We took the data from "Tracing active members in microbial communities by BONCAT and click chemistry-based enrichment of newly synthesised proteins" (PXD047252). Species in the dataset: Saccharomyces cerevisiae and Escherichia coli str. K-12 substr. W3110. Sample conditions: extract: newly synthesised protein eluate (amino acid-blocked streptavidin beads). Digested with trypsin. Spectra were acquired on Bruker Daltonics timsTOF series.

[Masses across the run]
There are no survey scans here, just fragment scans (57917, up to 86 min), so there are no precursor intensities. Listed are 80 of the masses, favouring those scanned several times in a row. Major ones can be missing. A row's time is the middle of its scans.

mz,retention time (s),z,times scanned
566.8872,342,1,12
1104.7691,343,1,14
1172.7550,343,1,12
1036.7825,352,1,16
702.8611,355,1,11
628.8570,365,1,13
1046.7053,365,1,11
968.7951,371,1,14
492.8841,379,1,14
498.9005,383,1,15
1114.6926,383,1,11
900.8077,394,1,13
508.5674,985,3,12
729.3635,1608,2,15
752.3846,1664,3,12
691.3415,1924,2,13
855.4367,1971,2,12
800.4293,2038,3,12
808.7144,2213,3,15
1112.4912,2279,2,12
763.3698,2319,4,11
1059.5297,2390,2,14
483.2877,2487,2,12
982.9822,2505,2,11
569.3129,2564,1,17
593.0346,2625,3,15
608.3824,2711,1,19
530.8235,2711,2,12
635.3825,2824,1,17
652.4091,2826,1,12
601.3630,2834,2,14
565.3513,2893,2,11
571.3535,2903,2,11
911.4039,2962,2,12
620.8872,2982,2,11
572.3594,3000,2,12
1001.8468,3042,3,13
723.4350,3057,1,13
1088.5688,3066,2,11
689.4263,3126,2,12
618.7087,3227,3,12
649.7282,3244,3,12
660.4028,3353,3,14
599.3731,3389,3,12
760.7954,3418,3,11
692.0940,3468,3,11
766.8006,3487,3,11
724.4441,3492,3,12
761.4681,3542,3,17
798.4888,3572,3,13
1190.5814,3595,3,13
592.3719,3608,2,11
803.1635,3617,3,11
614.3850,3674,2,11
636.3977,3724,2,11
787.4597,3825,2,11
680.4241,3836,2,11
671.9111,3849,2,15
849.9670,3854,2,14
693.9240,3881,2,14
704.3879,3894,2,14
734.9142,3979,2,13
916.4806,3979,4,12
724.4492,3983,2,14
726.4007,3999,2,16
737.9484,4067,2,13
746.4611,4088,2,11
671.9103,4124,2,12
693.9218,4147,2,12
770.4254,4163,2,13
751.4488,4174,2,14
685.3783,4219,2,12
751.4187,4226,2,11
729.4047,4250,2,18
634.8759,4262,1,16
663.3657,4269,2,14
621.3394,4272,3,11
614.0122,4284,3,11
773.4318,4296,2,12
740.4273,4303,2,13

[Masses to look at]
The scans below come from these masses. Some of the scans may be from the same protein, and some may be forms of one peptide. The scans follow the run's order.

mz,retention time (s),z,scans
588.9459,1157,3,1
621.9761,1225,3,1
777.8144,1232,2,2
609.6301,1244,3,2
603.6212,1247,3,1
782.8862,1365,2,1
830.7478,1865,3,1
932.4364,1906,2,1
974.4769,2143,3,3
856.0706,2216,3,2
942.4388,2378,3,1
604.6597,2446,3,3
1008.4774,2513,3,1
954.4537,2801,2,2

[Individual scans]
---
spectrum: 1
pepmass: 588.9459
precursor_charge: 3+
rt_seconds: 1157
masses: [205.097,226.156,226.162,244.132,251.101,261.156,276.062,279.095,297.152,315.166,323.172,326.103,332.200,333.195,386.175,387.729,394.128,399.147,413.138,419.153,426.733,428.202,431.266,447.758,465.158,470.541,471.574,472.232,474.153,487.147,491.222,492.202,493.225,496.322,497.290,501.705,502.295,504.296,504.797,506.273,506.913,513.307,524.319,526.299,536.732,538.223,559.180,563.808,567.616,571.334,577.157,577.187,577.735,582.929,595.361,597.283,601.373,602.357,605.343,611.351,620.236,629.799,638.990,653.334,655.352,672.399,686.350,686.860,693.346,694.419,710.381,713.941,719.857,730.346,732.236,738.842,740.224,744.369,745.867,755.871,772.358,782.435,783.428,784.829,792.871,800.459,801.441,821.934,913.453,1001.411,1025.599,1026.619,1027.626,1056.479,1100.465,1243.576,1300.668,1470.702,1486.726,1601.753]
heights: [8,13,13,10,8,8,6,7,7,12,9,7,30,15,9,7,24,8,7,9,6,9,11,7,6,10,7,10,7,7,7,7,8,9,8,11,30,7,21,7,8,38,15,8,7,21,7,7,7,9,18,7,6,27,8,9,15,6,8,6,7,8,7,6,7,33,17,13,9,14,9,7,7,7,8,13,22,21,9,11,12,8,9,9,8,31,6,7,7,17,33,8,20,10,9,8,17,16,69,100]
Top candidate: YDDAC(cam)DPKQAVAVANK (99%)
Peaks accounted for: 226.16 -> PK internal; 244.13 -> y(2)-NH3+; 251.10 -> a(2)+; 261.16 -> y(2)+; 276.06 -> C(cam)D internal; 279.10 -> b(2)+; 315.17 -> y(3)-NH3+; 394.13 -> b(3)+; 431.27 -> y(4)+; 465.16 -> b(4)+; 502.30 -> y(5)+; 504.80 -> y(10)-NH3++; 513.31 -> y(10)++; 524.32 -> PKQAV internal; 601.37 -> y(6)+; 672.40 -> y(7)+; 686.35 -> y(13)++; 740.22 -> b(6)+; 783.43 -> y(8)-NH3+; 792.87 -> y(15)-NH3++; 800.46 -> y(8)+; 1025.60 -> y(10)+; 1300.67 -> y(12)+; 1486.73 -> y(14)+; 1601.75 -> y(15)+

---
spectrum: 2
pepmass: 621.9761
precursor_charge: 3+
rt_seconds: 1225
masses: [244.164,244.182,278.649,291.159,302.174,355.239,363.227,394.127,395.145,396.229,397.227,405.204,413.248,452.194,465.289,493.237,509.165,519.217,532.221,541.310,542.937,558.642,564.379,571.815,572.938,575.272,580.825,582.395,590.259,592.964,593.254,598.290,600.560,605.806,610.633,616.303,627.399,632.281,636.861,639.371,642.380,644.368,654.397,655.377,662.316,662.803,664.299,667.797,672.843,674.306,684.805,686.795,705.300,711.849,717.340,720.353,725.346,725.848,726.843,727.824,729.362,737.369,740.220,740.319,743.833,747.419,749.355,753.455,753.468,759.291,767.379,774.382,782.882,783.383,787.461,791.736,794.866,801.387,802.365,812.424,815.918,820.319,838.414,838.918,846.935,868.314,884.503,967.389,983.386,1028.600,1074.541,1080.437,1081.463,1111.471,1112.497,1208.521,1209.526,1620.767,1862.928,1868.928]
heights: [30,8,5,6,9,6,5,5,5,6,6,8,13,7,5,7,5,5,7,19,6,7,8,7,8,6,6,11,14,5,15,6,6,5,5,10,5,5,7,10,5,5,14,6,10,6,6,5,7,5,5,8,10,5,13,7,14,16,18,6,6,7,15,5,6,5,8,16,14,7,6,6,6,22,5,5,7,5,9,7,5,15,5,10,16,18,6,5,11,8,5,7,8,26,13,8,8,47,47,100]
Top candidate: GNKLQIVKYDDAC(cam)DPK (99%)
Peaks accounted for: 244.16 -> y(2)+; 394.13 -> YDD internal; 396.23 -> b(4)-NH3+; 413.25 -> b(4)+; 519.22 -> y(4)+; 541.31 -> b(5)+; 571.82 -> b(10)-NH3++; 590.26 -> y(5)+; 616.30 -> p-NH3+++; 654.40 -> b(6)+; 662.32 -> y(11)++; 705.30 -> y(6)+; 717.34 -> y(12)-H2O++; 753.47 -> b(7)+; 774.38 -> y(13)-NH3++; 782.88 -> y(13)++; 802.37 -> b(14)-NH3++; 820.32 -> y(7)+; 838.41 -> y(14)-NH3++; 838.92 -> y(14)-NH3++ isotope; 846.94 -> y(14)++; 983.39 -> y(8)+; 1111.47 -> y(9)+; 1620.77 -> b(14)+

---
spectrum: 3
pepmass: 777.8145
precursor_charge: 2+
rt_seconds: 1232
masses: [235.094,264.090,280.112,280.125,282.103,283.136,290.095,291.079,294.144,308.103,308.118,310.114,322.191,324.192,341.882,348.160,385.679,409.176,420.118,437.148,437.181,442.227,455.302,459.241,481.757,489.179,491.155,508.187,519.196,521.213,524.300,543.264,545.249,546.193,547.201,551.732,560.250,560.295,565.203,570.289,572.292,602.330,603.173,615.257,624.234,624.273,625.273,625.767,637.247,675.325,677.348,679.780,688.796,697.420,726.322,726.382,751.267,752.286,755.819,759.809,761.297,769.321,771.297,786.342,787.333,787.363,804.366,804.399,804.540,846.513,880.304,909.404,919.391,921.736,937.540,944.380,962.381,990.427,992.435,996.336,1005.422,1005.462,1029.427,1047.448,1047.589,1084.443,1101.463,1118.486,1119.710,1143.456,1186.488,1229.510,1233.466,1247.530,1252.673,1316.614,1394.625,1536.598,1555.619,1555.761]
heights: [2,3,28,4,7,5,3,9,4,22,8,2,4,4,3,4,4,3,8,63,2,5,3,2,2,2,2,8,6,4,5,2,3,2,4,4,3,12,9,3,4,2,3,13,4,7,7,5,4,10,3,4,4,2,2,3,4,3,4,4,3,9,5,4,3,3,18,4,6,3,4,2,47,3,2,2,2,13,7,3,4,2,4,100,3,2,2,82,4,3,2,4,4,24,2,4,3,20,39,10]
Top candidate: C(cam)FEAGADEDTHFR (99%)
Peaks accounted for: 280.11 -> a(2)+; 290.10 -> b(2)-H2O+; 308.10 -> b(2)+; 322.19 -> y(2)+; 437.15 -> b(3)+; 442.23 -> y(3)-NH3+; 459.24 -> y(3)+; 508.19 -> b(4)+; 543.26 -> y(4)-NH3+; 547.20 -> b(5)-H2O+; 560.30 -> y(4)+; 565.20 -> b(5)+; 615.26 -> y(11)-H2O++; 624.27 -> y(11)++; 675.33 -> y(5)+; 688.80 -> y(12)-H2O++; 751.27 -> b(7)+; 786.34 -> y(6)-H2O+; 787.33 -> y(6)-NH3+; 804.37 -> y(6)+; 880.30 -> b(8)+; 919.39 -> y(7)+; 990.43 -> y(8)+; 1029.43 -> y(9)-H2O+; 1047.45 -> y(9)+; 1101.46 -> y(10)-NH3+; 1118.49 -> y(10)+; 1229.51 -> y(11)-H2O+; 1233.47 -> b(11)+; 1247.53 -> y(11)+

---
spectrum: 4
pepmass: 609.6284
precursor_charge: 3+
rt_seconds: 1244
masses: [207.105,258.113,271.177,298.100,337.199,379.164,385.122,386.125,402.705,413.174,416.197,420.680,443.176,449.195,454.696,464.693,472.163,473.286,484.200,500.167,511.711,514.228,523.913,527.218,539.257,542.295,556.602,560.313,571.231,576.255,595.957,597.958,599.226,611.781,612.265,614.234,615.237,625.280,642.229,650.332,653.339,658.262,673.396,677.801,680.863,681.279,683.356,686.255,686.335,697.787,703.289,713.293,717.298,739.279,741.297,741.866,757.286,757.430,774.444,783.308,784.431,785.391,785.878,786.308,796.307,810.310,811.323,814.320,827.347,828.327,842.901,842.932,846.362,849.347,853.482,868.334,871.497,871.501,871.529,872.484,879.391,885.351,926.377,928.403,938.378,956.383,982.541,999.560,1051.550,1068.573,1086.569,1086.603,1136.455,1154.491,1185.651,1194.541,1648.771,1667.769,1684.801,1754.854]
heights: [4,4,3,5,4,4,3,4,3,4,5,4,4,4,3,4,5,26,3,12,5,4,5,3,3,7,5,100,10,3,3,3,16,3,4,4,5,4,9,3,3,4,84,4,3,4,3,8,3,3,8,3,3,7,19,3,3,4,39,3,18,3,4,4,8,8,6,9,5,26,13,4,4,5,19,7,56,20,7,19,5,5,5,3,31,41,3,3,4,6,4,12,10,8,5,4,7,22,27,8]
Top candidate: AADSC(cam)HVSQPTLSGQIR (99%)
Peaks accounted for: 258.11 -> b(3)+; 271.18 -> y(2)-NH3+; 337.20 -> y(6)++; 473.29 -> y(4)+; 527.22 -> b(10)++; 542.30 -> y(5)-H2O+; 560.31 -> y(5)+; 614.23 -> a(6)+; 625.28 -> b(12)-H2O++; 642.23 -> b(6)+; 653.34 -> y(12)-NH3++; 673.40 -> y(6)+; 677.80 -> b(13)++; 741.30 -> b(7)+; 741.87 -> y(13)++; 757.43 -> y(7)-NH3+; 774.44 -> y(7)+; 785.39 -> y(14)++; 810.31 -> b(8)-H2O+; 828.33 -> b(8)+; 842.90 -> y(15)++; 853.48 -> y(8)-H2O+; 871.50 -> y(8)+; 938.38 -> b(9)-H2O+; 956.38 -> b(9)+; 982.54 -> y(9)-NH3+; 999.56 -> y(9)+; 1068.57 -> y(10)-H2O+; 1086.60 -> y(10)+; 1154.49 -> b(11)+; 1185.65 -> y(11)+; 1667.77 -> y(15)-NH3+; 1684.80 -> y(15)+

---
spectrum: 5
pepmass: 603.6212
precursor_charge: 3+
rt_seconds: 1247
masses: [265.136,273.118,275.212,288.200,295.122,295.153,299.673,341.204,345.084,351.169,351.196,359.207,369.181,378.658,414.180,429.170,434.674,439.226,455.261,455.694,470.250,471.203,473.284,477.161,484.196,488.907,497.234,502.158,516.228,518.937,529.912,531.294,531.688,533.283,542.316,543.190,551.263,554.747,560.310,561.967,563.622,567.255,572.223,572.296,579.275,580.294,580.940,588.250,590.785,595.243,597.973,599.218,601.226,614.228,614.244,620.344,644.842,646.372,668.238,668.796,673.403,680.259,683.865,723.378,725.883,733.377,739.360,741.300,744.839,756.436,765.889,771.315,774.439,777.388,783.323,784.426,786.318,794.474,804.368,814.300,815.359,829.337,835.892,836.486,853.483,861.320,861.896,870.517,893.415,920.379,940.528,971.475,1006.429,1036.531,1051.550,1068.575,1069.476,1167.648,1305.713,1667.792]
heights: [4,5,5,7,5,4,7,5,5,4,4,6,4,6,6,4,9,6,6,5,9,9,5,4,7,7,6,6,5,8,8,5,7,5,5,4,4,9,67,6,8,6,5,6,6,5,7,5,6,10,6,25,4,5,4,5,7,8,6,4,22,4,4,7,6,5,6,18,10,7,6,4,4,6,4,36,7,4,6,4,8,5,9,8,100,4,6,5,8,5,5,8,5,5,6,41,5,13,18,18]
Compared with scan 4, the neutral mass is about 18.02 Da lighter. Recurring here: scan 4's b(7)+, y(4)+, y(5)+ and y(6)+. Shifted by that mass, divided by the ion's charge: that scan's b(13)++ to 668.80, y(7)+ to 756.44, y(8)+ to 853.48, y(10)+ to 1068.58, y(11)+ to 1167.65.
Top candidate: AADSC(cam)HVSQPT(-h2o)LSGQIR (85%); or anything else (15%)
Peaks accounted for: 273.12 -> SGQ internal; 288.20 -> y(2)+; 473.28 -> y(4)+; 484.20 -> SC(cam)HV internal; 560.31 -> y(5)+; 668.80 -> b(13)++; 673.40 -> y(6)+; 741.30 -> b(7)+; 756.44 -> y(7)+; 853.48 -> y(8)+; 1051.55 -> y(10)-NH3+; 1068.58 -> y(10)+; 1167.65 -> y(11)+

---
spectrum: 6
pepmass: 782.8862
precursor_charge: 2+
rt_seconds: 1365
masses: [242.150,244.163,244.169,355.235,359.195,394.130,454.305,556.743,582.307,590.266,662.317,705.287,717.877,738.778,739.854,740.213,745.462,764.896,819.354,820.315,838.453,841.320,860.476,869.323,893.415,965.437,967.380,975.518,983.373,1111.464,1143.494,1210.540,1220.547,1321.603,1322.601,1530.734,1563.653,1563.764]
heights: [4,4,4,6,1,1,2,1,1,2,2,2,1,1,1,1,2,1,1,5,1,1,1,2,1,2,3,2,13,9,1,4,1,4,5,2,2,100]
Relative to scan 2, the neutral mass is about 299.15 Da lighter. The peaks in common include that scan's y(2)+, y(5)+, y(6)+, y(7)+, y(8)+, y(9)+ and y(11)++. Moved by the same mass: that scan's b(14)+ to 1321.60 (b(11)+ here).
Top candidate: LQIVKYDDAC(cam)DPK (99%)
Peaks accounted for: 242.15 -> b(2)+; 244.16 -> y(2)+; 355.24 -> b(3)+; 359.20 -> y(3)+; 454.31 -> b(4)+; 590.27 -> y(5)+; 662.32 -> y(11)++; 705.29 -> y(6)+; 745.46 -> b(6)+; 820.32 -> y(7)+; 860.48 -> b(7)+; 975.52 -> b(8)+; 983.37 -> y(8)+; 1111.46 -> y(9)+; 1210.54 -> y(10)+; 1321.60 -> b(11)+; 1322.60 -> b(11)+ isotope

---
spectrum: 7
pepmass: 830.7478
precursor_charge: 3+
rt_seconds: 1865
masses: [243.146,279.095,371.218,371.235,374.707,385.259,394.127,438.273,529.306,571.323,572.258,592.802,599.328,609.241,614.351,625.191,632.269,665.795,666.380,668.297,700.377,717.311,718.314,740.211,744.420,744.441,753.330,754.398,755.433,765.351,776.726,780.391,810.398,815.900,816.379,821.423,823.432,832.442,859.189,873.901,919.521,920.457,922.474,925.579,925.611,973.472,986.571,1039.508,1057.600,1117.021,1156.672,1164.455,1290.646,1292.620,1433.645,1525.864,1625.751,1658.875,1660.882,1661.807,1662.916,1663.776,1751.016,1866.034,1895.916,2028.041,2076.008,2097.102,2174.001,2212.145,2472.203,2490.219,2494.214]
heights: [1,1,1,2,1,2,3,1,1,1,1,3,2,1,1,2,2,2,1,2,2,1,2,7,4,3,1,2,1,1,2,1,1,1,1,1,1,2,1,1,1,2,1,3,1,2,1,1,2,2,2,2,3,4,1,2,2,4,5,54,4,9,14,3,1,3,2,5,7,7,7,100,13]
Against scan 1, this peptide measures about 725.41 Da heavier. Shared peaks include that scan's b(2)+, b(3)+ and b(6)+. Shifted by that mass: scan 1's y(2)+ to 986.57 (y(9)+ here), y(4)+ to 1156.67 (y(11)+ here), y(8)+ to 1525.86 (y(15)+ here), y(10)+ to 1751.02 (y(17)+ here), y(14)+ to 2212.15 (y(21)+ here).
Top candidate: YDDAC(cam)DPKQAVAVANKVVNDGIK (99%)
Peaks accounted for: 279.10 -> b(2)+; 394.13 -> b(3)+; 529.31 -> y(10)++; 614.35 -> y(12)++; 625.19 -> b(5)+; 632.27 -> b(11)++; 717.31 -> b(13)++; 740.21 -> b(6)+; 744.42 -> y(7)+; 873.90 -> b(16)++; 986.57 -> y(9)+; 1057.60 -> y(10)+; 1156.67 -> y(11)+; 1164.46 -> b(10)+; 1433.65 -> b(13)+; 1525.86 -> y(15)+; 1751.02 -> y(17)+; 1866.03 -> y(18)+; 2097.10 -> y(20)+; 2174.00 -> b(20)+; 2212.15 -> y(21)+; 2490.22 -> p+

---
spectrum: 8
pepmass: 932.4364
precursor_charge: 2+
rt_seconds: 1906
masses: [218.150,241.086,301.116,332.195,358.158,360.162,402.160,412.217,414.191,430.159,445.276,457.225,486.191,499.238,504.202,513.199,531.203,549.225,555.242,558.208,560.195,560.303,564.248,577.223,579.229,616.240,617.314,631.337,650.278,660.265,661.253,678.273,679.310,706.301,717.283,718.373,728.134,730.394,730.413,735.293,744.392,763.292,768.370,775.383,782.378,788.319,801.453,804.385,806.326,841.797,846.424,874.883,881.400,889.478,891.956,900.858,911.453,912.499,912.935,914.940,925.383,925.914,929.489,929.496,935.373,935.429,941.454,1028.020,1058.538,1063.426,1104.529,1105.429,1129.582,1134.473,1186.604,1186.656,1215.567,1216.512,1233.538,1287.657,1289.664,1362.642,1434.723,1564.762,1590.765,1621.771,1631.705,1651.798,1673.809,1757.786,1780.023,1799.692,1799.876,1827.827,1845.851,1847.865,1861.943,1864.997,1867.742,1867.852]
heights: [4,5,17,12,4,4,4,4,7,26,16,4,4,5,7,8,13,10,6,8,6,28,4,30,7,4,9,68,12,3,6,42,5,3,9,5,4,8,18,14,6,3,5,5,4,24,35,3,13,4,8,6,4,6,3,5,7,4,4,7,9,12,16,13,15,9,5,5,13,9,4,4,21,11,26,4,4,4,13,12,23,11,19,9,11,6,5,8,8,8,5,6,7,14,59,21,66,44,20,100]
Top candidate: GDQEFTGAEQAVADINAK (99%)
Peaks accounted for: 218.15 -> y(2)+; 301.12 -> b(3)+; 332.20 -> y(3)+; 402.16 -> a(4)+; 430.16 -> b(4)+; 445.28 -> y(4)+; 560.20 -> b(5)-NH3+; 560.30 -> y(5)+; 577.22 -> b(5)+; 631.34 -> y(6)+; 650.28 -> a(6)+; 660.27 -> b(6)-H2O+; 661.25 -> b(6)-NH3+; 678.27 -> b(6)+; 717.28 -> b(7)-H2O+; 730.41 -> y(7)+; 735.29 -> b(7)+; 782.38 -> y(15)++; 788.32 -> b(8)-H2O+; 801.45 -> y(8)+; 806.33 -> b(8)+; 846.42 -> y(16)++; 929.50 -> y(9)+; 935.37 -> b(9)+; 1058.54 -> y(10)+; 1063.43 -> b(10)+; 1129.58 -> y(11)+; 1134.47 -> b(11)+; 1186.60 -> y(12)+; 1216.51 -> b(12)-NH3+; 1233.54 -> b(12)+; 1287.66 -> y(13)+; 1434.72 -> y(14)+; 1673.81 -> y(16)-H2O+

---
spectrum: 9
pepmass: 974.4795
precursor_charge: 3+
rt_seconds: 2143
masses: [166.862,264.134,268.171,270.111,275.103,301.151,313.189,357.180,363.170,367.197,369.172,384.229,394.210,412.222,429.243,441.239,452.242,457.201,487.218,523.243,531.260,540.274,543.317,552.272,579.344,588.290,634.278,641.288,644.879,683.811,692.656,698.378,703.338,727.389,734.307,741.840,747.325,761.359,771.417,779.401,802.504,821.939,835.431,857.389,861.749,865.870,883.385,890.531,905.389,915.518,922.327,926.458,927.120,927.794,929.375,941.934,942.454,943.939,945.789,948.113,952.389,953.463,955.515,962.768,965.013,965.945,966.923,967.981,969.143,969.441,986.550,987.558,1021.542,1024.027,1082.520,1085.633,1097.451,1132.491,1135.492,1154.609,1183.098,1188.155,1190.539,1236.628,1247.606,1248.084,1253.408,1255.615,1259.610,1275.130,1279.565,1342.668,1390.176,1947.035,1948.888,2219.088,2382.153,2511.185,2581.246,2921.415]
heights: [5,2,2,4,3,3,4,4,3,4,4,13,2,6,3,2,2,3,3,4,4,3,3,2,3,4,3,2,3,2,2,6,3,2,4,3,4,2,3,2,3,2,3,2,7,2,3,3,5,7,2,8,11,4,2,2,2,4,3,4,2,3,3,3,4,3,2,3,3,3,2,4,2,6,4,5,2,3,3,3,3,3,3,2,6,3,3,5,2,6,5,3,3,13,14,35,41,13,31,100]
Top candidate: SGPVAQYGDQEFTGAEQAVADINAKGGIK (90%)
Peaks accounted for: 394.21 -> b(5)-H2O+; 412.22 -> b(5)+; 523.24 -> b(6)-NH3+; 540.27 -> b(6)+; 543.32 -> y(11)++; 698.38 -> y(14)-H2O++; 703.34 -> b(7)+; 771.42 -> y(16)++; 821.94 -> y(17)++; 857.39 -> b(9)-H2O+; 915.52 -> y(9)+; 926.46 -> y(27)+++; 986.55 -> y(10)+; 1024.03 -> y(20)++; 1085.63 -> y(11)+; 1132.49 -> b(11)+; 1255.62 -> y(24)++; 1279.57 -> b(12)+; 2219.09 -> y(22)+; 2382.15 -> y(23)+; 2581.25 -> y(25)+; 2921.42 -> p+

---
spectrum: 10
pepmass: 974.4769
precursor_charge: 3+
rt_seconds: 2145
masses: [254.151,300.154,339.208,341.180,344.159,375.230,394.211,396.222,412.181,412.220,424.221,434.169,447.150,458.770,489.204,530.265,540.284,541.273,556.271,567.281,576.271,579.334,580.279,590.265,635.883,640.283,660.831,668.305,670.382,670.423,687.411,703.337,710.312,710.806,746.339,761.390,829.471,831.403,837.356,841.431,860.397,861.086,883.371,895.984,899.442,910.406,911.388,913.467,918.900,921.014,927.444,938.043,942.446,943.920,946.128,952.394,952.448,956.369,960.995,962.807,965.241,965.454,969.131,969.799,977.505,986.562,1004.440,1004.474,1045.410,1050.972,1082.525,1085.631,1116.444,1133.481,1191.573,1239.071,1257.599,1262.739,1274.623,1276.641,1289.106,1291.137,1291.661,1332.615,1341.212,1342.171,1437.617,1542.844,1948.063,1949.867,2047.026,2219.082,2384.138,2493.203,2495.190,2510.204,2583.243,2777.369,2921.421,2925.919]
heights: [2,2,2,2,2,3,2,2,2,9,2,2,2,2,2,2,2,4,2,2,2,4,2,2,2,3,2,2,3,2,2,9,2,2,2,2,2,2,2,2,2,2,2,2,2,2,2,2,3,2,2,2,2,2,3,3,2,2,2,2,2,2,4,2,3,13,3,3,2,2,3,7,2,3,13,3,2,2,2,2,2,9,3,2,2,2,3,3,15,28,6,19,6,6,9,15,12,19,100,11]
The same precursor as scan 9 and at about the same time. Shared peaks include scan 9's b(5)+, b(6)+, b(7)+, y(10)+, y(11)+ and y(22)+.
Top candidate: SGPVAQYGDQEFTGAEQAVADINAKGGIK (90%)
Peaks accounted for: 254.15 -> GPV internal; 300.15 -> ADI internal; 341.18 -> b(4)+; 394.21 -> b(5)-H2O+; 396.22 -> PVAQ internal; 412.22 -> b(5)+; 540.28 -> b(6)+; 670.38 -> y(7)-NH3+; 687.41 -> y(7)+; 703.34 -> b(7)+; 986.56 -> y(10)+; 1085.63 -> y(11)+; 1191.57 -> y(23)++; 1291.14 -> y(25)++; 1437.62 -> b(14)+; 2047.03 -> y(20)+; 2219.08 -> y(22)+; 2493.20 -> y(24)-NH3+; 2510.20 -> y(24)+; 2777.37 -> y(27)+; 2921.42 -> p+

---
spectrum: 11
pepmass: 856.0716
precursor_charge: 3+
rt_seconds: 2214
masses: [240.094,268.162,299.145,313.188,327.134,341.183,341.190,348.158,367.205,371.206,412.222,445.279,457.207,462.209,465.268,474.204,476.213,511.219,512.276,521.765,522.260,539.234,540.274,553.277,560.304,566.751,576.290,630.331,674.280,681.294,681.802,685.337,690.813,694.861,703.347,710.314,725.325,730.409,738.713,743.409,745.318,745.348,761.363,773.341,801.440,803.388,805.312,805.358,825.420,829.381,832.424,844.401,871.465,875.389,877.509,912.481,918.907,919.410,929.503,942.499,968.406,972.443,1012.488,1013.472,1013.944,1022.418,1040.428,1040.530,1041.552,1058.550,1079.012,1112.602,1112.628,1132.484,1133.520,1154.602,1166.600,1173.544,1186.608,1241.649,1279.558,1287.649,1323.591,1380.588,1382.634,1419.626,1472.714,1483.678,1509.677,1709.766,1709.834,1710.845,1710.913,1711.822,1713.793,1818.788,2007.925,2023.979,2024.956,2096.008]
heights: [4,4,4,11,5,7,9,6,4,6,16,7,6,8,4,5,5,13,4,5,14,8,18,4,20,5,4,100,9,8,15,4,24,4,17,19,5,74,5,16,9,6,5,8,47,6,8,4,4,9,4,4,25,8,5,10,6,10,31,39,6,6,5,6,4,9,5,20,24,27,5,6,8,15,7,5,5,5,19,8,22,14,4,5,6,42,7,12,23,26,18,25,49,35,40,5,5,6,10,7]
Compared with scan 10, this peptide measures about 355.22 Da lighter. The peaks in common include that scan's b(4)+, b(5)+, b(6)+ and b(7)+. Shifted by that mass: scan 10's y(11)+ to 730.41 (y(7)+ here).
Top candidate: SGPVAQYGDQEFTGAEQAVADINAK (99%)
Peaks accounted for: 313.19 -> a(4)+; 341.18 -> b(4)+; 412.22 -> b(5)+; 445.28 -> y(4)+; 522.26 -> b(6)-H2O+; 540.27 -> b(6)+; 560.30 -> y(5)+; 685.34 -> b(7)-H2O+; 703.35 -> b(7)+; 730.41 -> y(7)+; 801.44 -> y(8)+; 875.39 -> b(9)+; 912.48 -> y(9)-NH3+; 929.50 -> y(9)+; 1040.53 -> y(10)-H2O+; 1058.55 -> y(10)+; 1132.48 -> b(11)+; 1186.61 -> y(12)+; 1279.56 -> b(12)+; 1287.65 -> y(13)+; 1380.59 -> b(13)+; 1419.63 -> b(14)-H2O+; 1818.79 -> b(18)-H2O+

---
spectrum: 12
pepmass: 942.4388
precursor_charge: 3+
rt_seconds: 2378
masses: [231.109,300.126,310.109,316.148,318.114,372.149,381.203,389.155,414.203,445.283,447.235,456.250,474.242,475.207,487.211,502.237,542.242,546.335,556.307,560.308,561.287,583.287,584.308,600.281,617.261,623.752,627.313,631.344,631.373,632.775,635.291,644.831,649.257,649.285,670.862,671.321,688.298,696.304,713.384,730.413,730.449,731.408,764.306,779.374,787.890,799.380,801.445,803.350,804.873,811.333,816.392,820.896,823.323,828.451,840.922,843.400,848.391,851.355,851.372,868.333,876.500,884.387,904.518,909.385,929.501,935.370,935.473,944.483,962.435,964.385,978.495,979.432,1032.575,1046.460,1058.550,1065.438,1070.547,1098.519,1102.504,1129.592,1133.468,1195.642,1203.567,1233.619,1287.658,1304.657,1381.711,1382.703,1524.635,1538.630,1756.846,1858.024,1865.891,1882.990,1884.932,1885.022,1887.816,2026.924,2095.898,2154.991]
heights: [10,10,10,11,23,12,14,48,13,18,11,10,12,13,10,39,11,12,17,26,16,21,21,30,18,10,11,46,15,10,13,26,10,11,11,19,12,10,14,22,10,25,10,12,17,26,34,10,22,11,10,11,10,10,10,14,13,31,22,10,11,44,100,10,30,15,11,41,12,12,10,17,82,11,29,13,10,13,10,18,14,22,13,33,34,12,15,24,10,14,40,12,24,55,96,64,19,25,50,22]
Relative to scan 11, this peptide measures about 259.10 Da heavier. The peaks in common include that scan's y(4)+, y(5)+, y(7)+, y(8)+, y(9)+, y(10)+ and y(13)+. Moved by the same mass: scan 11's b(4)+ to 600.28 (b(7)+ here), b(5)+ to 671.32 (b(8)+ here), b(6)+ to 799.38 (b(9)+ here), b(7)+ to 962.44 (b(10)+ here), b(12)+ to 1538.63 (b(15)+ here).
Top candidate: GAMSGPVAQYGDQEFTGAEQAVADINAK (90%)
Peaks accounted for: 445.28 -> y(4)+; 456.25 -> y(9)-H2O++; 560.31 -> y(5)+; 600.28 -> b(7)+; 631.34 -> y(6)+; 671.32 -> b(8)+; 713.38 -> y(7)-NH3+; 730.41 -> y(7)+; 799.38 -> b(9)+; 801.45 -> y(8)+; 929.50 -> y(9)+; 962.44 -> b(10)+; 1058.55 -> y(10)+; 1129.59 -> y(11)+; 1287.66 -> y(13)+; 1538.63 -> b(15)+; 2026.92 -> y(19)+; 2095.90 -> b(21)+; 2154.99 -> y(20)+

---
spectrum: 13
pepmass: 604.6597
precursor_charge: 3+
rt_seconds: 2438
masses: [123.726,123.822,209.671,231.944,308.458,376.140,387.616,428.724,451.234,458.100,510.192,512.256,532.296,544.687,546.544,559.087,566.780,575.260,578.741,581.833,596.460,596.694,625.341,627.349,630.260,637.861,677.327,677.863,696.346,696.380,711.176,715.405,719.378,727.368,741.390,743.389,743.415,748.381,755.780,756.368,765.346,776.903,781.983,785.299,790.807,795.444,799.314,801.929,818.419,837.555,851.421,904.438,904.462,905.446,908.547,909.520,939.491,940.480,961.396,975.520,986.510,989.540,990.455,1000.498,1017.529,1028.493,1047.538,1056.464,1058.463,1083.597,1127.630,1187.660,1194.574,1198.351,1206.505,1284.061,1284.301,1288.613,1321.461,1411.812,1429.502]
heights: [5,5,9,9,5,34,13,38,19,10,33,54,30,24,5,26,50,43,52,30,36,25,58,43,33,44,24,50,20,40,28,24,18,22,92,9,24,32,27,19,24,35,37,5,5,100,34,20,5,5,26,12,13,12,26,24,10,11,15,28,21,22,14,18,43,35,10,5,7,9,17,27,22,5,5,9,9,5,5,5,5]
Top candidate: NIRDLEYLVALAEHR (90%)
Peaks accounted for: 451.23 -> LAEH internal; 512.26 -> y(4)+; 625.34 -> y(5)+; 677.86 -> b(12)-NH3++; 696.38 -> y(6)+; 741.39 -> b(6)+; 795.44 -> y(7)+; 904.46 -> b(7)+; 908.55 -> y(8)+; 989.54 -> a(8)+; 1000.50 -> b(8)-NH3+; 1017.53 -> b(8)+; 1187.66 -> b(10)+

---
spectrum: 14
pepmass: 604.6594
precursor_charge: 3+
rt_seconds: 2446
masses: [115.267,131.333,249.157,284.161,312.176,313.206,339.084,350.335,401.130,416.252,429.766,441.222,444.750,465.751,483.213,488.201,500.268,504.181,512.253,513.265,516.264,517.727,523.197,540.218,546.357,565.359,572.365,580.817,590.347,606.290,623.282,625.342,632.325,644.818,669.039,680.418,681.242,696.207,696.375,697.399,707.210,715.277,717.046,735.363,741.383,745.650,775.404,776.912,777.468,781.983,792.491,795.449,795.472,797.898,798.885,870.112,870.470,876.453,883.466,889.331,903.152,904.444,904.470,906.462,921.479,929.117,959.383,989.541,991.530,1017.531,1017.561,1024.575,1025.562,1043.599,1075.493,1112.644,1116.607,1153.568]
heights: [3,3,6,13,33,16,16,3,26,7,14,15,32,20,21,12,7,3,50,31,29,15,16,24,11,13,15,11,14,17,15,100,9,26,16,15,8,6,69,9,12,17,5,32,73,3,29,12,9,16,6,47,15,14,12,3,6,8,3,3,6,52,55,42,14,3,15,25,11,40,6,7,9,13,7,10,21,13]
The same precursor as scan 13 and at about the same time. Shared peaks include scan 13's b(6)+, b(7)+, b(8)+, y(4)+, y(5)+, y(6)+ and y(7)+.
Top candidate: NIRDLEYLVALAEHR (99%)
Peaks accounted for: 312.18 -> y(2)+; 441.22 -> y(3)+; 500.27 -> b(8)-H2O++; 512.25 -> y(4)+; 625.34 -> y(5)+; 696.38 -> y(6)+; 741.38 -> b(6)+; 795.45 -> y(7)+; 876.45 -> a(7)+; 904.44 -> b(7)+; 989.54 -> a(8)+; 1017.53 -> b(8)+; 1116.61 -> b(9)+

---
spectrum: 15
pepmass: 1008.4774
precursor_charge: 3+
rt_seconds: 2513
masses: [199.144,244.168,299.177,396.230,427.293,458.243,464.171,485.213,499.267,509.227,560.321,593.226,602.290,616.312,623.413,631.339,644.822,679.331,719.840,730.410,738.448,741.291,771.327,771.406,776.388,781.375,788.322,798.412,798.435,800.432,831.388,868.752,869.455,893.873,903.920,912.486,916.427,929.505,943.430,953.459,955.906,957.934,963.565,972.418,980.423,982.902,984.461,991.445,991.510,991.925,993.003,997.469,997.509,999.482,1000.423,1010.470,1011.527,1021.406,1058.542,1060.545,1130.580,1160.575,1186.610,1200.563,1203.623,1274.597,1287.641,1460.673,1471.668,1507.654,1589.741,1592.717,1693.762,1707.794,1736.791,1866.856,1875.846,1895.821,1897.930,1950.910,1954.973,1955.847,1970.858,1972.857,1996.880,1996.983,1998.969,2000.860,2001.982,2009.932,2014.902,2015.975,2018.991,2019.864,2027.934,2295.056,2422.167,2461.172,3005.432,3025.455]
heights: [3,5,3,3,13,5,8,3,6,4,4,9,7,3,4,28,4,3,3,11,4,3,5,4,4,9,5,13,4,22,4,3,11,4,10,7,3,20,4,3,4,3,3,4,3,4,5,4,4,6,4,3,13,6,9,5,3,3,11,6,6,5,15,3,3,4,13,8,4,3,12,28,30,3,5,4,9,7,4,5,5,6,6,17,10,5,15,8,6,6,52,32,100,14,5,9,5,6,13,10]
Compared with scan 12, this peptide measures about 198.12 Da heavier. The peaks in common include that scan's y(6)+, y(7)+, y(9)+, y(10)+ and y(13)+. Shifted by that mass: that scan's b(7)+ to 798.41 (b(9)+ here), b(8)+ to 869.46 (b(10)+ here), b(9)+ to 997.51 (b(11)+ here), b(10)+ to 1160.58 (b(12)+ here).
Top candidate: VVGAMSGPVAQYGDQEFTGAEQAVADINAK (99%)
Peaks accounted for: 199.14 -> b(2)+; 458.24 -> b(5)+; 602.29 -> b(7)+; 616.31 -> PVAQYG internal; 631.34 -> y(6)+; 730.41 -> y(7)+; 798.41 -> b(9)+; 869.46 -> b(10)+; 903.92 -> y(17)++; 912.49 -> y(9)-NH3+; 929.51 -> y(9)+; 997.51 -> b(11)+; 1058.54 -> y(10)+; 1160.58 -> b(12)+; 1186.61 -> y(12)+; 1200.56 -> b(13)-NH3+; 1274.60 -> y(25)-H2O++; 1287.64 -> y(13)+; 1460.67 -> b(15)+; 1589.74 -> b(16)+; 1736.79 -> b(17)+; 2009.93 -> y(19)-NH3+; 2422.17 -> y(23)+; 2461.17 -> y(24)-H2O+

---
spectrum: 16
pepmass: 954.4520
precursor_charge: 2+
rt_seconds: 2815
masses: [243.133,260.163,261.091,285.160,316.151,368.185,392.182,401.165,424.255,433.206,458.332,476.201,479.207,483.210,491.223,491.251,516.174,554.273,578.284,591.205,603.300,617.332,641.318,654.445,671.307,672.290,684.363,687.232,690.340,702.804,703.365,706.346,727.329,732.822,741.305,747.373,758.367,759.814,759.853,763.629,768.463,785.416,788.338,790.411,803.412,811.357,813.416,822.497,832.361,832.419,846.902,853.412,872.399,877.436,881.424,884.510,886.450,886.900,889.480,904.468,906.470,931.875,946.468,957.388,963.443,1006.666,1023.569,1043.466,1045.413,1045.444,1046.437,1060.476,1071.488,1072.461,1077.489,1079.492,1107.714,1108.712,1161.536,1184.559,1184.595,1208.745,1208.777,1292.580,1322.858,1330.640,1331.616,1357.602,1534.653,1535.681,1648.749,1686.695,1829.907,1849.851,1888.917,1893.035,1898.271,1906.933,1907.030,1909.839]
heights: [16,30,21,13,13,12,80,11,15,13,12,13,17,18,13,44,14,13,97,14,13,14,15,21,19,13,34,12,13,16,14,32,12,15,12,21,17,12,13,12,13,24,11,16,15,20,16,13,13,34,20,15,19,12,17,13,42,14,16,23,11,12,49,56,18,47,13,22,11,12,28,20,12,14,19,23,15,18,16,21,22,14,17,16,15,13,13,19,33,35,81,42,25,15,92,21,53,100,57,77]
Top candidate: YVEVSPGVNDTMENLLQ (99%)
Peaks accounted for: 243.13 -> y(2)-NH3+; 260.16 -> y(2)+; 316.15 -> EVS internal; 392.18 -> b(3)+; 491.25 -> b(4)+; 578.28 -> b(5)+; 747.37 -> y(6)+; 813.42 -> b(8)-H2O+; 963.44 -> y(8)+; 1043.47 -> b(10)-NH3+; 1060.48 -> b(10)+; 1077.49 -> y(9)+; 1161.54 -> b(11)+; 1292.58 -> b(12)+; 1330.64 -> y(12)+; 1535.68 -> b(14)+; 1648.75 -> b(15)+

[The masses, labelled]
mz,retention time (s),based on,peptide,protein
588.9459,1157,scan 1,YDDAC(cam)DPKQAVAVANK,livJ (or a close relative)
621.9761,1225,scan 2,GNKLQIVKYDDAC(cam)DPK,livJ
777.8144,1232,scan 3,C(cam)FEAGADEDTHFR,oxyR
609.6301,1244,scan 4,AADSC(cam)HVSQPTLSGQIR,oxyR
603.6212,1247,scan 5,AADSC(cam)HVSQPT(-h2o)LSGQIR,oxyR
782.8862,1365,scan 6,LQIVKYDDAC(cam)DPK,livJ
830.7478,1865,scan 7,YDDAC(cam)DPKQAVAVANKVVNDGIK,livJ
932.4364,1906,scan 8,GDQEFTGAEQAVADINAK,livJ
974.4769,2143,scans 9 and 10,SGPVAQYGDQEFTGAEQAVADINAKGGIK,livJ
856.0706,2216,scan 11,SGPVAQYGDQEFTGAEQAVADINAK,livJ
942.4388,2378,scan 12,GAMSGPVAQYGDQEFTGAEQAVADINAK,livJ
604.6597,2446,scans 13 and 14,NIRDLEYLVALAEHR,oxyR
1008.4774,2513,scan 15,VVGAMSGPVAQYGDQEFTGAEQAVADINAK,livJ
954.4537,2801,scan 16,YVEVSPGVNDTMENLLQ,INO1

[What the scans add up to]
- Scans 1, 2, 6, 7, 8, 9, 10, 11, 12 and 15: 9 peptides of Leu/Ile/Val-binding protein (livJ, P0AD98). These scans cover residues 30-94 of its 367 residues. 1 of the peptides could also come from a close relative.
- Scans 3, 4, 5, 13 and 14: 3 peptides of Hydrogen peroxide-inducible genes activator (oxyR, P0ACQ6). These scans cover residues 2-16, 21-37 and 208-220 of its 305 residues.